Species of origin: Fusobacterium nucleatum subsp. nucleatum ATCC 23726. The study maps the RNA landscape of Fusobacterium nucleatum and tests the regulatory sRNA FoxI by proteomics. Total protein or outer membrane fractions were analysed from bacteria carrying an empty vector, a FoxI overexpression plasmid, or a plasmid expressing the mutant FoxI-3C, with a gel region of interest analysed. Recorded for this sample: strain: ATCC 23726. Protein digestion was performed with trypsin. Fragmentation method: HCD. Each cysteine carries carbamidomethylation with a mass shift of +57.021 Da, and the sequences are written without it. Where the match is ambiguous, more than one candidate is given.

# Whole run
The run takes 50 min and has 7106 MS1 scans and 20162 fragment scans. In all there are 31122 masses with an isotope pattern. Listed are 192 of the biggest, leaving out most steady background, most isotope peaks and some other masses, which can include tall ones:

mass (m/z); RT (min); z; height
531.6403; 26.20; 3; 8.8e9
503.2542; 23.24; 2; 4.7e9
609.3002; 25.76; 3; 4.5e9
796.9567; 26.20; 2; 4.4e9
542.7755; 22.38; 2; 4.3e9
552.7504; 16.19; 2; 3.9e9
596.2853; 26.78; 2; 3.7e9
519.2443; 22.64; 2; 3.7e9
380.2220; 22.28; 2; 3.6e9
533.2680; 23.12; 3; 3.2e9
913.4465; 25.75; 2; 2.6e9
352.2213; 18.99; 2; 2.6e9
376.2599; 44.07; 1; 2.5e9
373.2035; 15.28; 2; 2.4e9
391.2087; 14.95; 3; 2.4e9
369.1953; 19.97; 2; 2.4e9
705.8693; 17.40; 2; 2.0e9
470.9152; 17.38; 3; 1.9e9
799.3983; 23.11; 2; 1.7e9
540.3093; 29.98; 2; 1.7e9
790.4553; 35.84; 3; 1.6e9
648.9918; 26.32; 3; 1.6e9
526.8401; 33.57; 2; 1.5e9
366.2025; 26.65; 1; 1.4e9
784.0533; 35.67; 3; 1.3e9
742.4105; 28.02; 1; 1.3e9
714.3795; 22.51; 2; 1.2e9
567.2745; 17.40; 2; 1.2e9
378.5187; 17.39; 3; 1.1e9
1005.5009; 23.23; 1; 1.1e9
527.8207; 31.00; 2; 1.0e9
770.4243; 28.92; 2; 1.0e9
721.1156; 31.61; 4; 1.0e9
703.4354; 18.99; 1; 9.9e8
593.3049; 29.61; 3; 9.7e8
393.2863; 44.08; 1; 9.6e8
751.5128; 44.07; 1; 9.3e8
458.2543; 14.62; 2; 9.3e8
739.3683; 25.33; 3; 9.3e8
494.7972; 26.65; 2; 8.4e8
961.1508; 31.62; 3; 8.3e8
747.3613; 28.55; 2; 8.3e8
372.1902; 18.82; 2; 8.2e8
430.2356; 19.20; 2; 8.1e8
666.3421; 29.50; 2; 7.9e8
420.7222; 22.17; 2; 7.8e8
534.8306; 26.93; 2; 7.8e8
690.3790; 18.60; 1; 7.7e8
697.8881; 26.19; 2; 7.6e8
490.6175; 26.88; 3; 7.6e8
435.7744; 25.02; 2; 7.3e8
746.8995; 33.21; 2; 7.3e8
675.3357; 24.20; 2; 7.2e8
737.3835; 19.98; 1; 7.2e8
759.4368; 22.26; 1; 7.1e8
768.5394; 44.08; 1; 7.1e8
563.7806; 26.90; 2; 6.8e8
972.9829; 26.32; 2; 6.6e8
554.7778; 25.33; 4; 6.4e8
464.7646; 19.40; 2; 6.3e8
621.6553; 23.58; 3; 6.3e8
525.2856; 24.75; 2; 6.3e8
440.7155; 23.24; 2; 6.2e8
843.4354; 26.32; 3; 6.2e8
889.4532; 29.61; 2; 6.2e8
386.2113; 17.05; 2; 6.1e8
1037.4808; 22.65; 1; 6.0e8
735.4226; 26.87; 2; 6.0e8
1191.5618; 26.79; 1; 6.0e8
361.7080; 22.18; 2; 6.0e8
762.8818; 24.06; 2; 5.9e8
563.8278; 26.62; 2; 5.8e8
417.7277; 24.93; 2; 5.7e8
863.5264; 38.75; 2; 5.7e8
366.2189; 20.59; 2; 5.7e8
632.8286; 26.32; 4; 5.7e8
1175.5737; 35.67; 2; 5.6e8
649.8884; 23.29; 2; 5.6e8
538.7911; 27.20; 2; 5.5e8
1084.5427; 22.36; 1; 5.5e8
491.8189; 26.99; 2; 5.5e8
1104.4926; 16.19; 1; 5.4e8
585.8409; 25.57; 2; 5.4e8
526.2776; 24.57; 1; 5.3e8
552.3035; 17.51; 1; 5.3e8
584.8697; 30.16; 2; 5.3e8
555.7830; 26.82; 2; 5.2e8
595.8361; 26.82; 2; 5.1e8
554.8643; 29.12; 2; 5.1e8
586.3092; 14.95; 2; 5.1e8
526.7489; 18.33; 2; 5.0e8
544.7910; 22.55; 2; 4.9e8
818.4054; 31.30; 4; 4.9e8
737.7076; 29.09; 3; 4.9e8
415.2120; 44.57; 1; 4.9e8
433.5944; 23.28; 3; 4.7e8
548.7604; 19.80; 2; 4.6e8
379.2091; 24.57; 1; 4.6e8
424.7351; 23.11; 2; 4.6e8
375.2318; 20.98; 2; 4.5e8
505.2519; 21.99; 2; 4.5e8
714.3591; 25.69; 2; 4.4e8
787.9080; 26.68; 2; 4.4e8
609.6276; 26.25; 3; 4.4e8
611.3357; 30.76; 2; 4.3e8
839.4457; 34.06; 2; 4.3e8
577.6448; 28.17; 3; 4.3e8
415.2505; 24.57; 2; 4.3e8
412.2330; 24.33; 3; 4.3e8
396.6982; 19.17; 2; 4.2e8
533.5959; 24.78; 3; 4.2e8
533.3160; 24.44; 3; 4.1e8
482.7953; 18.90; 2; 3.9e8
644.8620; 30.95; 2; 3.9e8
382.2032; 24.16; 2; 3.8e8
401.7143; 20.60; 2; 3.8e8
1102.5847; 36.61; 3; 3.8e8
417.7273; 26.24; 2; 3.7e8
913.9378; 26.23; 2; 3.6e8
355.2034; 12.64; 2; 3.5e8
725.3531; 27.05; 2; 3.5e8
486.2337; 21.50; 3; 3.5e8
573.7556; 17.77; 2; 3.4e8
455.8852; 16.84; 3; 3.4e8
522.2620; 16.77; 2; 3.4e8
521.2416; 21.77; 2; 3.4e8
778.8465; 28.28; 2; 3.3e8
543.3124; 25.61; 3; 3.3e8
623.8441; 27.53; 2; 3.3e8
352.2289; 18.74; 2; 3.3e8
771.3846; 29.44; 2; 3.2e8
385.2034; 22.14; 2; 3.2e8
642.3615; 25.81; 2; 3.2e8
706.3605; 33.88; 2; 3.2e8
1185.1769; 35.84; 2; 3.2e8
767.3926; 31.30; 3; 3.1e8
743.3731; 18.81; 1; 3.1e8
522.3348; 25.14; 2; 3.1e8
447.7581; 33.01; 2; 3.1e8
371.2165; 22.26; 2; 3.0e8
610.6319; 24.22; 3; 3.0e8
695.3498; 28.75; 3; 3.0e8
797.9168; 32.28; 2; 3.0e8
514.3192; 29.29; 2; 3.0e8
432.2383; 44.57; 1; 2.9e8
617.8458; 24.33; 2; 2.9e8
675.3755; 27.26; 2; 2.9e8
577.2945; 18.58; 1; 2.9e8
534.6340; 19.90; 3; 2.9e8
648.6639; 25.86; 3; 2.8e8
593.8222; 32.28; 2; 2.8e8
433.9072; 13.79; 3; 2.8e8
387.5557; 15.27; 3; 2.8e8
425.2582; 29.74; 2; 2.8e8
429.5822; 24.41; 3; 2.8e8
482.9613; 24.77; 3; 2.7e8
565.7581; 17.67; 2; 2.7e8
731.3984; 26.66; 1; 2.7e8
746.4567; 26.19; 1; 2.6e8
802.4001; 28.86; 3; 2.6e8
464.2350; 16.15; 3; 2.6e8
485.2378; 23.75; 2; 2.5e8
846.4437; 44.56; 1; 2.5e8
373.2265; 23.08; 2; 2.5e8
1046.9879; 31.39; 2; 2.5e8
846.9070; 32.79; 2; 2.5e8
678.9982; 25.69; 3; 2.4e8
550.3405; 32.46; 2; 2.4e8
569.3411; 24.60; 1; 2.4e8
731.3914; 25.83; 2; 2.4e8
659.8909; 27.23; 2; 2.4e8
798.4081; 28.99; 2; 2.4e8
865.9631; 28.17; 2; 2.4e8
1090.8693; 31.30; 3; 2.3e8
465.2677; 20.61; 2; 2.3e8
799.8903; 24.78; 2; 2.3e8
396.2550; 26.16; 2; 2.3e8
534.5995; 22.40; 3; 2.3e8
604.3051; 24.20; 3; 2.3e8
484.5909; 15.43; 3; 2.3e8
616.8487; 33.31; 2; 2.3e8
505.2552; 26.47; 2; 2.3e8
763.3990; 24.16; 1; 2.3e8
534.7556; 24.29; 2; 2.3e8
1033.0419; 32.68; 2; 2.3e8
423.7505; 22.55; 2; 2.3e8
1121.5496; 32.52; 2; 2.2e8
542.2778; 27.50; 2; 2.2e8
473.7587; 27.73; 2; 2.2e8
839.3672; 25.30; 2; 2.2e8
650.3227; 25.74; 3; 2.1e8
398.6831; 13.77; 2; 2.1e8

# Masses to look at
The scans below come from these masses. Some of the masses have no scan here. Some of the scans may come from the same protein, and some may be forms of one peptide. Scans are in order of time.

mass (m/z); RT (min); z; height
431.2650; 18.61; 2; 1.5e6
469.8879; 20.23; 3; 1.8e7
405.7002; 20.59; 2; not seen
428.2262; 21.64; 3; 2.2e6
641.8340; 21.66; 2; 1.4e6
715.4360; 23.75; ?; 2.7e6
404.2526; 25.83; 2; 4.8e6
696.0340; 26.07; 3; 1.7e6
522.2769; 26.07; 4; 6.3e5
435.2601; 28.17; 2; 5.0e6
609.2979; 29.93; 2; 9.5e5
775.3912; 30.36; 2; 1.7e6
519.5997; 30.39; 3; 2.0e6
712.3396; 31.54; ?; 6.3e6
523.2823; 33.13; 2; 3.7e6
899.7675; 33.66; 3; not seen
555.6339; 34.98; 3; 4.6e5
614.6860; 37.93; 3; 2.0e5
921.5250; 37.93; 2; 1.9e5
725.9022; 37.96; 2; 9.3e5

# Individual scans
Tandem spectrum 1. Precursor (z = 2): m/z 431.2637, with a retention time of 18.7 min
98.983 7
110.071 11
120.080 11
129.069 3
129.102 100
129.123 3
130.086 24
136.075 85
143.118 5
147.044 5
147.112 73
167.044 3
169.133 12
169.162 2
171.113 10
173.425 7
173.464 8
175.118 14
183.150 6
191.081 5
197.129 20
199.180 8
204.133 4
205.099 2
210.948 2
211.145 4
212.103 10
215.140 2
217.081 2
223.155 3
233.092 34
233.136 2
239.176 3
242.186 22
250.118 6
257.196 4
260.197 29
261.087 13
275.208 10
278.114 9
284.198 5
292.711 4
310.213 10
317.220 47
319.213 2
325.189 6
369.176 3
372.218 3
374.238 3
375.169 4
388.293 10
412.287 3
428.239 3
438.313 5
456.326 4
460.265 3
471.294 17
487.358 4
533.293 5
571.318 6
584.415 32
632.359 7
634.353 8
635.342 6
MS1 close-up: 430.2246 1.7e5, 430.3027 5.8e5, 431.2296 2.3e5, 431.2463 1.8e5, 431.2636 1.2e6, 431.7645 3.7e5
Leading candidate: KVYPNIK - more likely than not, 80% / YNPVLKK - less likely, 5%
Different peptides fit this precursor.
Peak assignments (first sequence):
- 129.102: y1-H2O
- 130.086: y1-NH3
- 136.075: Y immonium
- 147.112: y1
- 211.145: b2-NH3
- 242.186: y2-H2O
- 260.197: y2
- 374.238: y3
- 471.294: y4
- 634.353: y5

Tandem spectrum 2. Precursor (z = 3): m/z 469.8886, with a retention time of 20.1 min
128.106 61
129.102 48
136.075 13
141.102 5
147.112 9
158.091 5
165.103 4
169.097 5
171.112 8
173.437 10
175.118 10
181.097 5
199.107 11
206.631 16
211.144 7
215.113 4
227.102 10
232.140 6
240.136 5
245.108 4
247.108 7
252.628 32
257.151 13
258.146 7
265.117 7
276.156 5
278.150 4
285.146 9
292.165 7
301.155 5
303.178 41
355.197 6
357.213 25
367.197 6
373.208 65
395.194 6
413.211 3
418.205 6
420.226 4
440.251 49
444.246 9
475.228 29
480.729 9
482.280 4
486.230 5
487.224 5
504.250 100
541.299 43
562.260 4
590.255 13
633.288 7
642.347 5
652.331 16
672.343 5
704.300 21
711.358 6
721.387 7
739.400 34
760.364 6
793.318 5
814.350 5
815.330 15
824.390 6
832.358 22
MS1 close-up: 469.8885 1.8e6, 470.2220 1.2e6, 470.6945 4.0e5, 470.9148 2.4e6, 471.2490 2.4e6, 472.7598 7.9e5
Leading candidate: none found

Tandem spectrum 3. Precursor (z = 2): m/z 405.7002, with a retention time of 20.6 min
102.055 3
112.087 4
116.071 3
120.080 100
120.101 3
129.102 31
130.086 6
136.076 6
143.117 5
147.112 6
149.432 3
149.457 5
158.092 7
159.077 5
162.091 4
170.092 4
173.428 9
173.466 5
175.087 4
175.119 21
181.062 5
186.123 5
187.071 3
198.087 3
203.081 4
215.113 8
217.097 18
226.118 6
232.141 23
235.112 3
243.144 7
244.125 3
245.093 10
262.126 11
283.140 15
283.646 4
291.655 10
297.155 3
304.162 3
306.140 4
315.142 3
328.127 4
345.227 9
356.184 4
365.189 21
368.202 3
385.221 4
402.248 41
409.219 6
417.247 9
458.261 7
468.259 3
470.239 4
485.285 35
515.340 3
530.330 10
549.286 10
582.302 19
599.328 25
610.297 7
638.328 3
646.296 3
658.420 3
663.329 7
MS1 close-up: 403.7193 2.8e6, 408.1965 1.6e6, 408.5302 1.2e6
Leading candidate: FNM(ox)GLGR - almost certain, 99%
Peak assignments:
- 112.087: R-NH3 immonium
- 120.080: F immonium
- 158.092: y1-NH3
- 175.119: y1
- 215.113: y2-NH3
- 232.141: y2
- 245.093: b2-NH3
- 345.227: y3
- 385.221: y4-NH3
- 402.248: y4
- 485.285: y5-CH4SO
- 549.286: y5
- 599.328: y6-CH4SO
- 646.296: y6-NH3
- 663.329: y6

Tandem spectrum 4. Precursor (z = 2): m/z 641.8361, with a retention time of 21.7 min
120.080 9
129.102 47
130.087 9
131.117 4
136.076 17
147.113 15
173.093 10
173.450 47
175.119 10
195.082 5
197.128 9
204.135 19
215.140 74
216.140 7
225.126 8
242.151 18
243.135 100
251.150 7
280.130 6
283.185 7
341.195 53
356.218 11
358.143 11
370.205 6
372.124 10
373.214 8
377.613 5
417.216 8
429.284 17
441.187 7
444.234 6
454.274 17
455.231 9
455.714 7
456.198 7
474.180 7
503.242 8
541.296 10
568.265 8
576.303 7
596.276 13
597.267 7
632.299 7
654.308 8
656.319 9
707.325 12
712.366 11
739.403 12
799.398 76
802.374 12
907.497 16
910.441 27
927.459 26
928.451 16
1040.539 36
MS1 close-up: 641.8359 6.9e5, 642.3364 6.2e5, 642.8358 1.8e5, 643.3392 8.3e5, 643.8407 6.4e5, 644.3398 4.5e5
Leading candidate: LELQSEEIHGK - almost certain, 99%
Peak assignments:
- 129.102: y1-H2O
- 130.087: y1-NH3
- 147.113: y1
- 204.135: y2
- 215.140: a2
- 225.126: b2-H2O
- 242.151: int LQ
- 243.135: b2
- 251.150: int IH
- 341.195: y3
- 356.218: b3
- 454.274: y4
- 455.231: y8-H2O++
- 455.714: y8-NH3++
- 712.366: y6
- 799.398: y7
- 910.441: y8-NH3
- 927.459: y8
- 1040.539: y9

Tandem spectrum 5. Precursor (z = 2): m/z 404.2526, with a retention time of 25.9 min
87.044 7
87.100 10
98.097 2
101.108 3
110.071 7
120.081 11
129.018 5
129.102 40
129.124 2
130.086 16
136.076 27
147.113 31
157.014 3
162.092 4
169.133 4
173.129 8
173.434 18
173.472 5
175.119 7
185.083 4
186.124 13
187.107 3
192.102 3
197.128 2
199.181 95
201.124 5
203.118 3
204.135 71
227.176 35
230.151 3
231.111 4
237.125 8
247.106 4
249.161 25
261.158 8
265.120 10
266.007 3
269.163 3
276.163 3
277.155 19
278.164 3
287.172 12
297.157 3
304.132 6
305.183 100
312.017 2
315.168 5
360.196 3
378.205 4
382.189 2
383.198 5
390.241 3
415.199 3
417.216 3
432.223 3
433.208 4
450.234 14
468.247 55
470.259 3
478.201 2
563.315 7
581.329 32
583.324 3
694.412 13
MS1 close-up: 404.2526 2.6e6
Leading candidate: ILIYTGK - almost certain, 99%
Peak assignments:
- 101.108: K immonium
- 129.102: y1-H2O
- 130.086: y1-NH3
- 136.076: Y immonium
- 147.113: y1
- 186.124: y2-H2O
- 187.107: y2-NH3
- 199.181: a2
- 204.135: y2
- 227.176: b2
- 237.125: int YT-CO
- 247.106: int YT-H2O
- 249.161: int IY-CO
- 265.120: int YT
- 277.155: int IY
- 287.172: y3-H2O
- 305.183: y3
- 360.196: int IYT-H2O
- 378.205: int IYT
- 390.241: int LIY
- 450.234: y4-H2O
- 468.247: y4
- 563.315: y5-H2O
- 581.329: y5
- 694.412: y6

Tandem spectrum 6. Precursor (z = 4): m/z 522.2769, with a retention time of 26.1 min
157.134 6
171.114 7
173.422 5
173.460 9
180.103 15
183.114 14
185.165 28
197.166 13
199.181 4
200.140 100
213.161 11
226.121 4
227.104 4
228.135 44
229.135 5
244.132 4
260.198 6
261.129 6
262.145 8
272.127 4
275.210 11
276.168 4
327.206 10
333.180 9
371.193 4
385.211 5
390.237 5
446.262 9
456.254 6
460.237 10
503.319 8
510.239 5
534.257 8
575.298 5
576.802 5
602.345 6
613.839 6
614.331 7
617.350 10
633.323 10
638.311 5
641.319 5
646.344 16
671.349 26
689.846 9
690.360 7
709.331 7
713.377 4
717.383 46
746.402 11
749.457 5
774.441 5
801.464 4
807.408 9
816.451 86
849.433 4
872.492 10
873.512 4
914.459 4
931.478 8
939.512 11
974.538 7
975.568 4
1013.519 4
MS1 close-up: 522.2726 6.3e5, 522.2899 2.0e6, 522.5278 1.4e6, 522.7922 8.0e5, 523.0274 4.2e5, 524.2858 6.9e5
Leading candidate: VILM(ox)STDQAHSLGDVLDKK - highly likely, 90%
Peak assignments:
- 185.165: a2
- 213.161: b2
- 275.210: y2
- 390.237: y3
- 503.319: y4
- 713.377: y13++
- 774.441: y7
- 807.408: y15++

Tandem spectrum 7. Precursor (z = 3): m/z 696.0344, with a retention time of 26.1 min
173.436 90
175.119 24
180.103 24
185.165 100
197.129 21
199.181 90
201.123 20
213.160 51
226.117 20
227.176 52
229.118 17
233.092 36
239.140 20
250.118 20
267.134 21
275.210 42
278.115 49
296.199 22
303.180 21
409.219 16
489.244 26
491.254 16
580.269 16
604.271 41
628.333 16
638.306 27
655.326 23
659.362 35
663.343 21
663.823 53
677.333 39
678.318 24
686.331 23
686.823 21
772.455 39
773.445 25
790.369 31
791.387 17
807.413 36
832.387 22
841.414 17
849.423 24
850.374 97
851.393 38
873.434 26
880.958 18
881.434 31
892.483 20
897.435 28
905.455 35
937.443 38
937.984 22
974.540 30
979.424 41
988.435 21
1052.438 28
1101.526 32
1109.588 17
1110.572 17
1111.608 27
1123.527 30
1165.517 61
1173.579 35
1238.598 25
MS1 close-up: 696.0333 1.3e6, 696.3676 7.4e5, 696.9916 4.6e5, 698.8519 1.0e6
Same neutral mass as scan 6, in a different charge state and at about the same time. Shared peaks include that scan's b2, y2 and y15++.
Leading candidate: VILM(ox)STDQAHSLGDVLDKK - highly likely, 90%
Peak assignments:
- 185.165: a2
- 213.160: b2
- 275.210: y2
- 807.413: y15++
- 897.435: b17-H2O++
- 974.540: y9
- 1111.608: y10

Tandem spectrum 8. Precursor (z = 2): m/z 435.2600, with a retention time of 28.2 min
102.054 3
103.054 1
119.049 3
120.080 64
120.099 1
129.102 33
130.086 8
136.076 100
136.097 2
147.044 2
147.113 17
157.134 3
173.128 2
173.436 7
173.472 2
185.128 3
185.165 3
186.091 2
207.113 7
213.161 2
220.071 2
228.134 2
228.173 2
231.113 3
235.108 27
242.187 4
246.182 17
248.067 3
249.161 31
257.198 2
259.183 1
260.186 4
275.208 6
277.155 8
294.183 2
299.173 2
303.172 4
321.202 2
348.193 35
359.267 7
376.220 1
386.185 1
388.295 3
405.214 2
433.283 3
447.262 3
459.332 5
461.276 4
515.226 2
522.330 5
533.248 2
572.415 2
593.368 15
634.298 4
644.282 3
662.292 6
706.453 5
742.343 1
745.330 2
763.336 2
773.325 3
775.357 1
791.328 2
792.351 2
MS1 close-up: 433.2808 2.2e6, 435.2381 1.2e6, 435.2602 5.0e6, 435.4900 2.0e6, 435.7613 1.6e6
Leading candidate: YLAYLVK - almost certain, 99%
Peak assignments:
- 129.102: y1-H2O
- 130.086: y1-NH3
- 136.076: Y immonium
- 147.113: y1
- 157.134: int LA-CO
- 185.128: int LA
- 185.165: int LV-CO
- 207.113: int AY-CO
- 213.161: int LV
- 228.173: y2-H2O
- 235.108: int AY
- 246.182: y2
- 249.161: a2
- 277.155: b2
- 348.193: b3
- 359.267: y3
- 447.262: int AYLV
- 461.276: int LAYL
- 522.330: y4
- 593.368: y5
- 706.453: y6

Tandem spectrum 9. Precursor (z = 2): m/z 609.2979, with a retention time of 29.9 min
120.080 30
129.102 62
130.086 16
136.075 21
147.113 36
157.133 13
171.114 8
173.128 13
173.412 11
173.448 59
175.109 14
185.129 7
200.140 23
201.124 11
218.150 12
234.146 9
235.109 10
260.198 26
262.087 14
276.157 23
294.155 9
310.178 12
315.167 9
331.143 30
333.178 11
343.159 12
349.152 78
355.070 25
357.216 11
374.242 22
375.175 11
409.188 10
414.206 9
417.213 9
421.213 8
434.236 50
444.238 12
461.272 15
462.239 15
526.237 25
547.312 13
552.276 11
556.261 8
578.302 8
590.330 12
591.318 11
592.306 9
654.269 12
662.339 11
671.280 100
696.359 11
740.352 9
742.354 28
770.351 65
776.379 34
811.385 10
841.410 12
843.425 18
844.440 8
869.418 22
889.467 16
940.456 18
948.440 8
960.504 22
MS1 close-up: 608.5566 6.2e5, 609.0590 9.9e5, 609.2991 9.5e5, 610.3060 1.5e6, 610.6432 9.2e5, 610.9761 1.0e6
Leading candidate: M(ox)NIFSGIEYK - almost certain, 99%
Peak assignments:
- 120.080: F immonium
- 129.102: y1-H2O
- 130.086: y1-NH3
- 136.075: Y immonium
- 147.113: y1
- 262.087: b2
- 310.178: y2
- 375.175: b3
- 421.213: y3-H2O
- 591.318: y5-H2O
- 592.306: y5-NH3
- 696.359: y6
- 843.425: y7

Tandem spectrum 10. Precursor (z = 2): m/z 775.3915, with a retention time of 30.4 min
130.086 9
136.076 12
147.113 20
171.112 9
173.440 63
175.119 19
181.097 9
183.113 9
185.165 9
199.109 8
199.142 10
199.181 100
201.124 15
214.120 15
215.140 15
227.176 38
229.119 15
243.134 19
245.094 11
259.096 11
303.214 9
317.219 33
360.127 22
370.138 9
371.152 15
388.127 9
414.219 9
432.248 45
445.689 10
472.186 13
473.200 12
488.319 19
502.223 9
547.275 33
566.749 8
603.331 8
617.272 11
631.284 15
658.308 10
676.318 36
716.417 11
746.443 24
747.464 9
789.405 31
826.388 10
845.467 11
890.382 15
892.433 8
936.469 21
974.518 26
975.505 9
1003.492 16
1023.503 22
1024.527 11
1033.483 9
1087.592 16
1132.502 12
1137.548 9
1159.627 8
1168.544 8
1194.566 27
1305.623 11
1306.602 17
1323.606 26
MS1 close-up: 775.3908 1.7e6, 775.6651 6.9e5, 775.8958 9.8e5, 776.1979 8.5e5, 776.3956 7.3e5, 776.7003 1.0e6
Leading candidate: ILEGNSFLEDN(deam)GIK - almost certain, 99%
Peak assignments:
- 130.086: y1-NH3
- 147.113: y1
- 171.112: int GI
- 199.181: a2
- 215.140: int LE-CO
- 227.176: b2
- 243.134: int LE
- 317.219: y3
- 432.248: y4
- 547.275: y5
- 658.308: y6-H2O
- 676.318: y6
- 789.405: y7
- 936.469: y8
- 1023.503: y9
- 1137.548: y10
- 1194.566: y11
- 1323.606: y12

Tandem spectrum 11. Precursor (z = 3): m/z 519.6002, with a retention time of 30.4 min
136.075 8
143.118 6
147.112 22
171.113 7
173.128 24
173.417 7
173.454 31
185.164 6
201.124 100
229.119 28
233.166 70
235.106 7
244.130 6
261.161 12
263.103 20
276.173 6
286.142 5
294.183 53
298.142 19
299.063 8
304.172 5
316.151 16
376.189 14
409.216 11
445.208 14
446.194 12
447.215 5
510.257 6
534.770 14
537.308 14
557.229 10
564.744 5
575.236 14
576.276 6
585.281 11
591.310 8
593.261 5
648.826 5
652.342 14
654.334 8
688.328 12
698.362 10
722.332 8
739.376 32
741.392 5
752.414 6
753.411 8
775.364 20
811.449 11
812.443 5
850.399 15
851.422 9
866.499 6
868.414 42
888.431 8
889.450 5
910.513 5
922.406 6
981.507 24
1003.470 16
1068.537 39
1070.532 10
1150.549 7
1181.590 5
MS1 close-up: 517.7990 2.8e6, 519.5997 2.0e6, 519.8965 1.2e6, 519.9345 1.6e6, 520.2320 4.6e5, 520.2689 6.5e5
Leading candidate: LFDLSIESDKDFK - almost certain, 99%
Peak assignments:
- 147.112: y1
- 173.128: int LS-CO
- 201.124: int LS
- 229.119: int DL
- 233.166: a2
- 244.130: int DK
- 261.161: b2
- 263.103: int FD
- 276.173: y2-H2O
- 294.183: y2
- 298.142: int DLS-H2O
- 316.151: int DLS
- 376.189: b3
- 409.216: y3
- 446.194: int SDKD
- 534.770: y9++
- 537.308: y4
- 591.310: y10++
- 648.826: y11++
- 652.342: y5
- 722.332: y6-NH3
- 739.376: y6
- 850.399: y7-H2O
- 868.414: y7
- 981.507: y8
- 1068.537: y9
- 1181.590: y10

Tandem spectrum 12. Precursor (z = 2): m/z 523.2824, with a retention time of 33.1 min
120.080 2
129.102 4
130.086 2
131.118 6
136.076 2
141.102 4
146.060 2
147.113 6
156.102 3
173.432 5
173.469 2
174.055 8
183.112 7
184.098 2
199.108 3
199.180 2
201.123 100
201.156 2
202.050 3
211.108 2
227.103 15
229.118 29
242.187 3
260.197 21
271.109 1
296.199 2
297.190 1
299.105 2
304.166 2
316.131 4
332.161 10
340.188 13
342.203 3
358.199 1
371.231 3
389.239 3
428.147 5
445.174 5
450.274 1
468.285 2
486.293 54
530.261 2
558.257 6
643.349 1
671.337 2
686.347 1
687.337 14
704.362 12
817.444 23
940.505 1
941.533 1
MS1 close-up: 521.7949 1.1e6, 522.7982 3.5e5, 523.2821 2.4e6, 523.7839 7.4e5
Leading candidate: EVLEWLEK - less likely, 25% / EVLEWELK - less likely, 10% / another sequence or form - more likely than not, 65%
Two adjacent residues could be the other way round.
Peak assignments (first sequence):
- 129.102: y1-H2O
- 130.086: y1-NH3
- 147.113: y1
- 201.123: a2
- 211.108: b2-H2O
- 229.118: b2
- 316.131: int EW
- 342.203: b3
- 371.231: y3-H2O
- 389.239: y3
- 558.257: int EWLE
- 686.347: y5-H2O
- 687.337: y5-NH3
- 704.362: y5
- 817.444: y6

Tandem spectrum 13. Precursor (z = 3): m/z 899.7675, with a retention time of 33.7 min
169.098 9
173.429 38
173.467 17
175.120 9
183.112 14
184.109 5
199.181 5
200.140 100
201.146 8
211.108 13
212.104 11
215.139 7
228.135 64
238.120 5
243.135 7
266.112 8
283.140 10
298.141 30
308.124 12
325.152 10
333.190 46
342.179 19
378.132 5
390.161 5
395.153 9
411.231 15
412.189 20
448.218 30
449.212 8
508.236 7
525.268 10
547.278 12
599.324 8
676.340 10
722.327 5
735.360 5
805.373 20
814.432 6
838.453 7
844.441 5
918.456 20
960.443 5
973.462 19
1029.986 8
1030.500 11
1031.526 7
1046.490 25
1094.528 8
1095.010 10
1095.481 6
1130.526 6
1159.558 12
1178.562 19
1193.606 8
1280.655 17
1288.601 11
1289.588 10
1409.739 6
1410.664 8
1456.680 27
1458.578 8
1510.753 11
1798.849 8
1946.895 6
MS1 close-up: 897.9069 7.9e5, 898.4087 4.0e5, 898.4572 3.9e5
Leading candidate: NINPAEIFCQTESFKIEEVN(deam)GTR - almost certain, 99%
Peak assignments:
- 169.098: int PA
- 175.120: y1
- 184.109: int NP-CO
- 200.140: a2
- 201.146: a2 isotope
- 211.108: b2-NH3
- 212.104: int NP
- 215.139: int EI-CO
- 228.135: b2
- 243.135: int EI
- 283.140: int NPA
- 298.141: int PAE
- 325.152: b3-NH3
- 333.190: y3
- 342.179: b3
- 448.218: y4
- 547.278: y5
- 735.360: b7-NH3
- 805.373: y7
- 918.456: y8
- 973.462: y16++
- 1029.986: y17++
- 1094.528: y18++
- 1178.562: y20++
- 1193.606: y10
- 1280.655: y11
- 1288.601: b11
- 1510.753: y13
- 1798.849: y15

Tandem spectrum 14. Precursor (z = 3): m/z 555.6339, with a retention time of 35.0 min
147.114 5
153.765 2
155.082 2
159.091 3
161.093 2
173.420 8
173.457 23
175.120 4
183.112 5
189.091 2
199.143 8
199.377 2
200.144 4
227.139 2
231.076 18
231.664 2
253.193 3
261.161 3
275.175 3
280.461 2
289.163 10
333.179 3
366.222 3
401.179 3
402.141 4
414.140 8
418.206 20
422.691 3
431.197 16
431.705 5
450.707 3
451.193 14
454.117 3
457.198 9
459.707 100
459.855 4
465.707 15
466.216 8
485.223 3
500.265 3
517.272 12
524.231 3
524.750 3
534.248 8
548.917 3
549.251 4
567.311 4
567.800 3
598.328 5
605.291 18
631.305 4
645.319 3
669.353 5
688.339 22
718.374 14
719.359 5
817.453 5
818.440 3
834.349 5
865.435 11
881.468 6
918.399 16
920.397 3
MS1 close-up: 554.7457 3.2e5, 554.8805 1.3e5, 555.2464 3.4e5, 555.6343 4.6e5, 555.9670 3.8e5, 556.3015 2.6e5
Leading candidate: TSIAAATALFLANSGEK - highly likely, 90%
Peak assignments:
- 147.114: y1
- 161.093: a2
- 189.091: b2
- 333.179: y3
- 534.248: y5
- 598.328: b7-H2O
- 605.291: y6
- 669.353: b8-H2O
- 718.374: y7
- 865.435: y8

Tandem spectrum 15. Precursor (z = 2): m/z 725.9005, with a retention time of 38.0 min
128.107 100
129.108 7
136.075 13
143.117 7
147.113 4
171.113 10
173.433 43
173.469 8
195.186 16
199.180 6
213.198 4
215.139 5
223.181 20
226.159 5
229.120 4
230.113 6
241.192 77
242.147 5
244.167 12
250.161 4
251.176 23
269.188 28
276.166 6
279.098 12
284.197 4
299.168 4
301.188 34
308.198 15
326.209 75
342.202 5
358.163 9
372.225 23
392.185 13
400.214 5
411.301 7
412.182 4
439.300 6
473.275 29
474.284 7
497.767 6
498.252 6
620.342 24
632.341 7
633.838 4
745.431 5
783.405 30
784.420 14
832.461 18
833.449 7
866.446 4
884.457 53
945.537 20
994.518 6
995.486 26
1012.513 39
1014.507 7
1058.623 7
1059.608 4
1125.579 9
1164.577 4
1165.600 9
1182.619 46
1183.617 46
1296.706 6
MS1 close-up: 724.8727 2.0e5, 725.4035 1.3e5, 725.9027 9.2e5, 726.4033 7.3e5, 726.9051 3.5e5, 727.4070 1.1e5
Leading candidate: YDIIISLLNETR isolated at M+1 - highly likely, 85% / another sequence or form - less likely, 15%
Peak assignments:
- 136.075: Y immonium
- 276.166: y2
- 279.098: b2
- 392.185: b3
- 473.275: y8++
- 632.341: y5
- 745.431: y6
- 832.461: y7
- 945.537: y8
- 1058.623: y9

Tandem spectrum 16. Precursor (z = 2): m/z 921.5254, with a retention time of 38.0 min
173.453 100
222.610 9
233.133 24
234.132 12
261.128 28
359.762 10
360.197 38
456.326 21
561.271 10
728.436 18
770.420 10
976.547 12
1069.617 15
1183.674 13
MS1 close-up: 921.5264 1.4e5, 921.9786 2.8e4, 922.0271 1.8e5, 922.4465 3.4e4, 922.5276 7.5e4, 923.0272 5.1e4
Leading candidate: M(ox)LVNSVIDLIGNTPLVK - highly likely, 90%
Peak assignments:
- 233.133: a2
- 261.128: b2
- 360.197: b3
- 456.326: y4
- 561.271: b5
- 728.436: y7
- 1069.617: y10

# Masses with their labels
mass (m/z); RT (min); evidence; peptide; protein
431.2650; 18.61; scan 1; KVYPNIK (uncertain); Heptosyltransferase (D5RB41), if the peptide is right
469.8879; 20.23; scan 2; unlabelled; -
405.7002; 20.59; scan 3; FNM(ox)GLGR; Heptosyltransferase (D5RB41)
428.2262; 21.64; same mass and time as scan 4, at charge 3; LELQSEEIHGK; arsA
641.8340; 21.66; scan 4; LELQSEEIHGK; arsA
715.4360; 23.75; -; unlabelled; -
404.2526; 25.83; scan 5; ILIYTGK; arsA
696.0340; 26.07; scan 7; VILM(ox)STDQAHSLGDVLDKK; arsA
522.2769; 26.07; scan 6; VILM(ox)STDQAHSLGDVLDKK; arsA
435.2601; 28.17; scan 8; YLAYLVK; Heptosyltransferase (D5RB41)
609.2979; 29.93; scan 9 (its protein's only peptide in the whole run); M(ox)NIFSGIEYK; murE (rests on one peptide)
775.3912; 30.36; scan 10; ILEGNSFLEDN(deam)GIK; Heptosyltransferase (D5RB41)
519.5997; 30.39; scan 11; LFDLSIESDKDFK; Heptosyltransferase (D5RB41)
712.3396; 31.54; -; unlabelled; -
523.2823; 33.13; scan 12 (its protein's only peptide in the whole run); EVLEWLEK (only a guess); DUF2846 domain-containing protein (A0AAX3M8V5), if the peptide is right (rests on one peptide)
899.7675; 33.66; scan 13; NINPAEIFCQTESFKIEEVN(deam)GTR; arsA
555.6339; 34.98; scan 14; TSIAAATALFLANSGEK; arsA
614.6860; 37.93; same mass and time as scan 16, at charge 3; M(ox)LVNSVIDLIGNTPLVK; cysK
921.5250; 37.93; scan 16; M(ox)LVNSVIDLIGNTPLVK; cysK
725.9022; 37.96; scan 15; YDIIISLLNETR isolated at M+1; arsA

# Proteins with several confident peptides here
- Scans 3, 8, 10 and 11: 4 peptides of Heptosyltransferase (HMPREF0397_0426, D5RB41). These scans cover residues 36-49, 150-156, 161-173 and 182-188 of its 379 residues. Scan 1 may belong here too.
- Scans 4, 5, 6, 7, 13, 14 and 15: 6 peptides of arsenite-transporting ATPase (arsA, D5REL5). These scans cover residues 3-9, 15-50, 281-291, 304-326 and 347-358 of its 388 residues.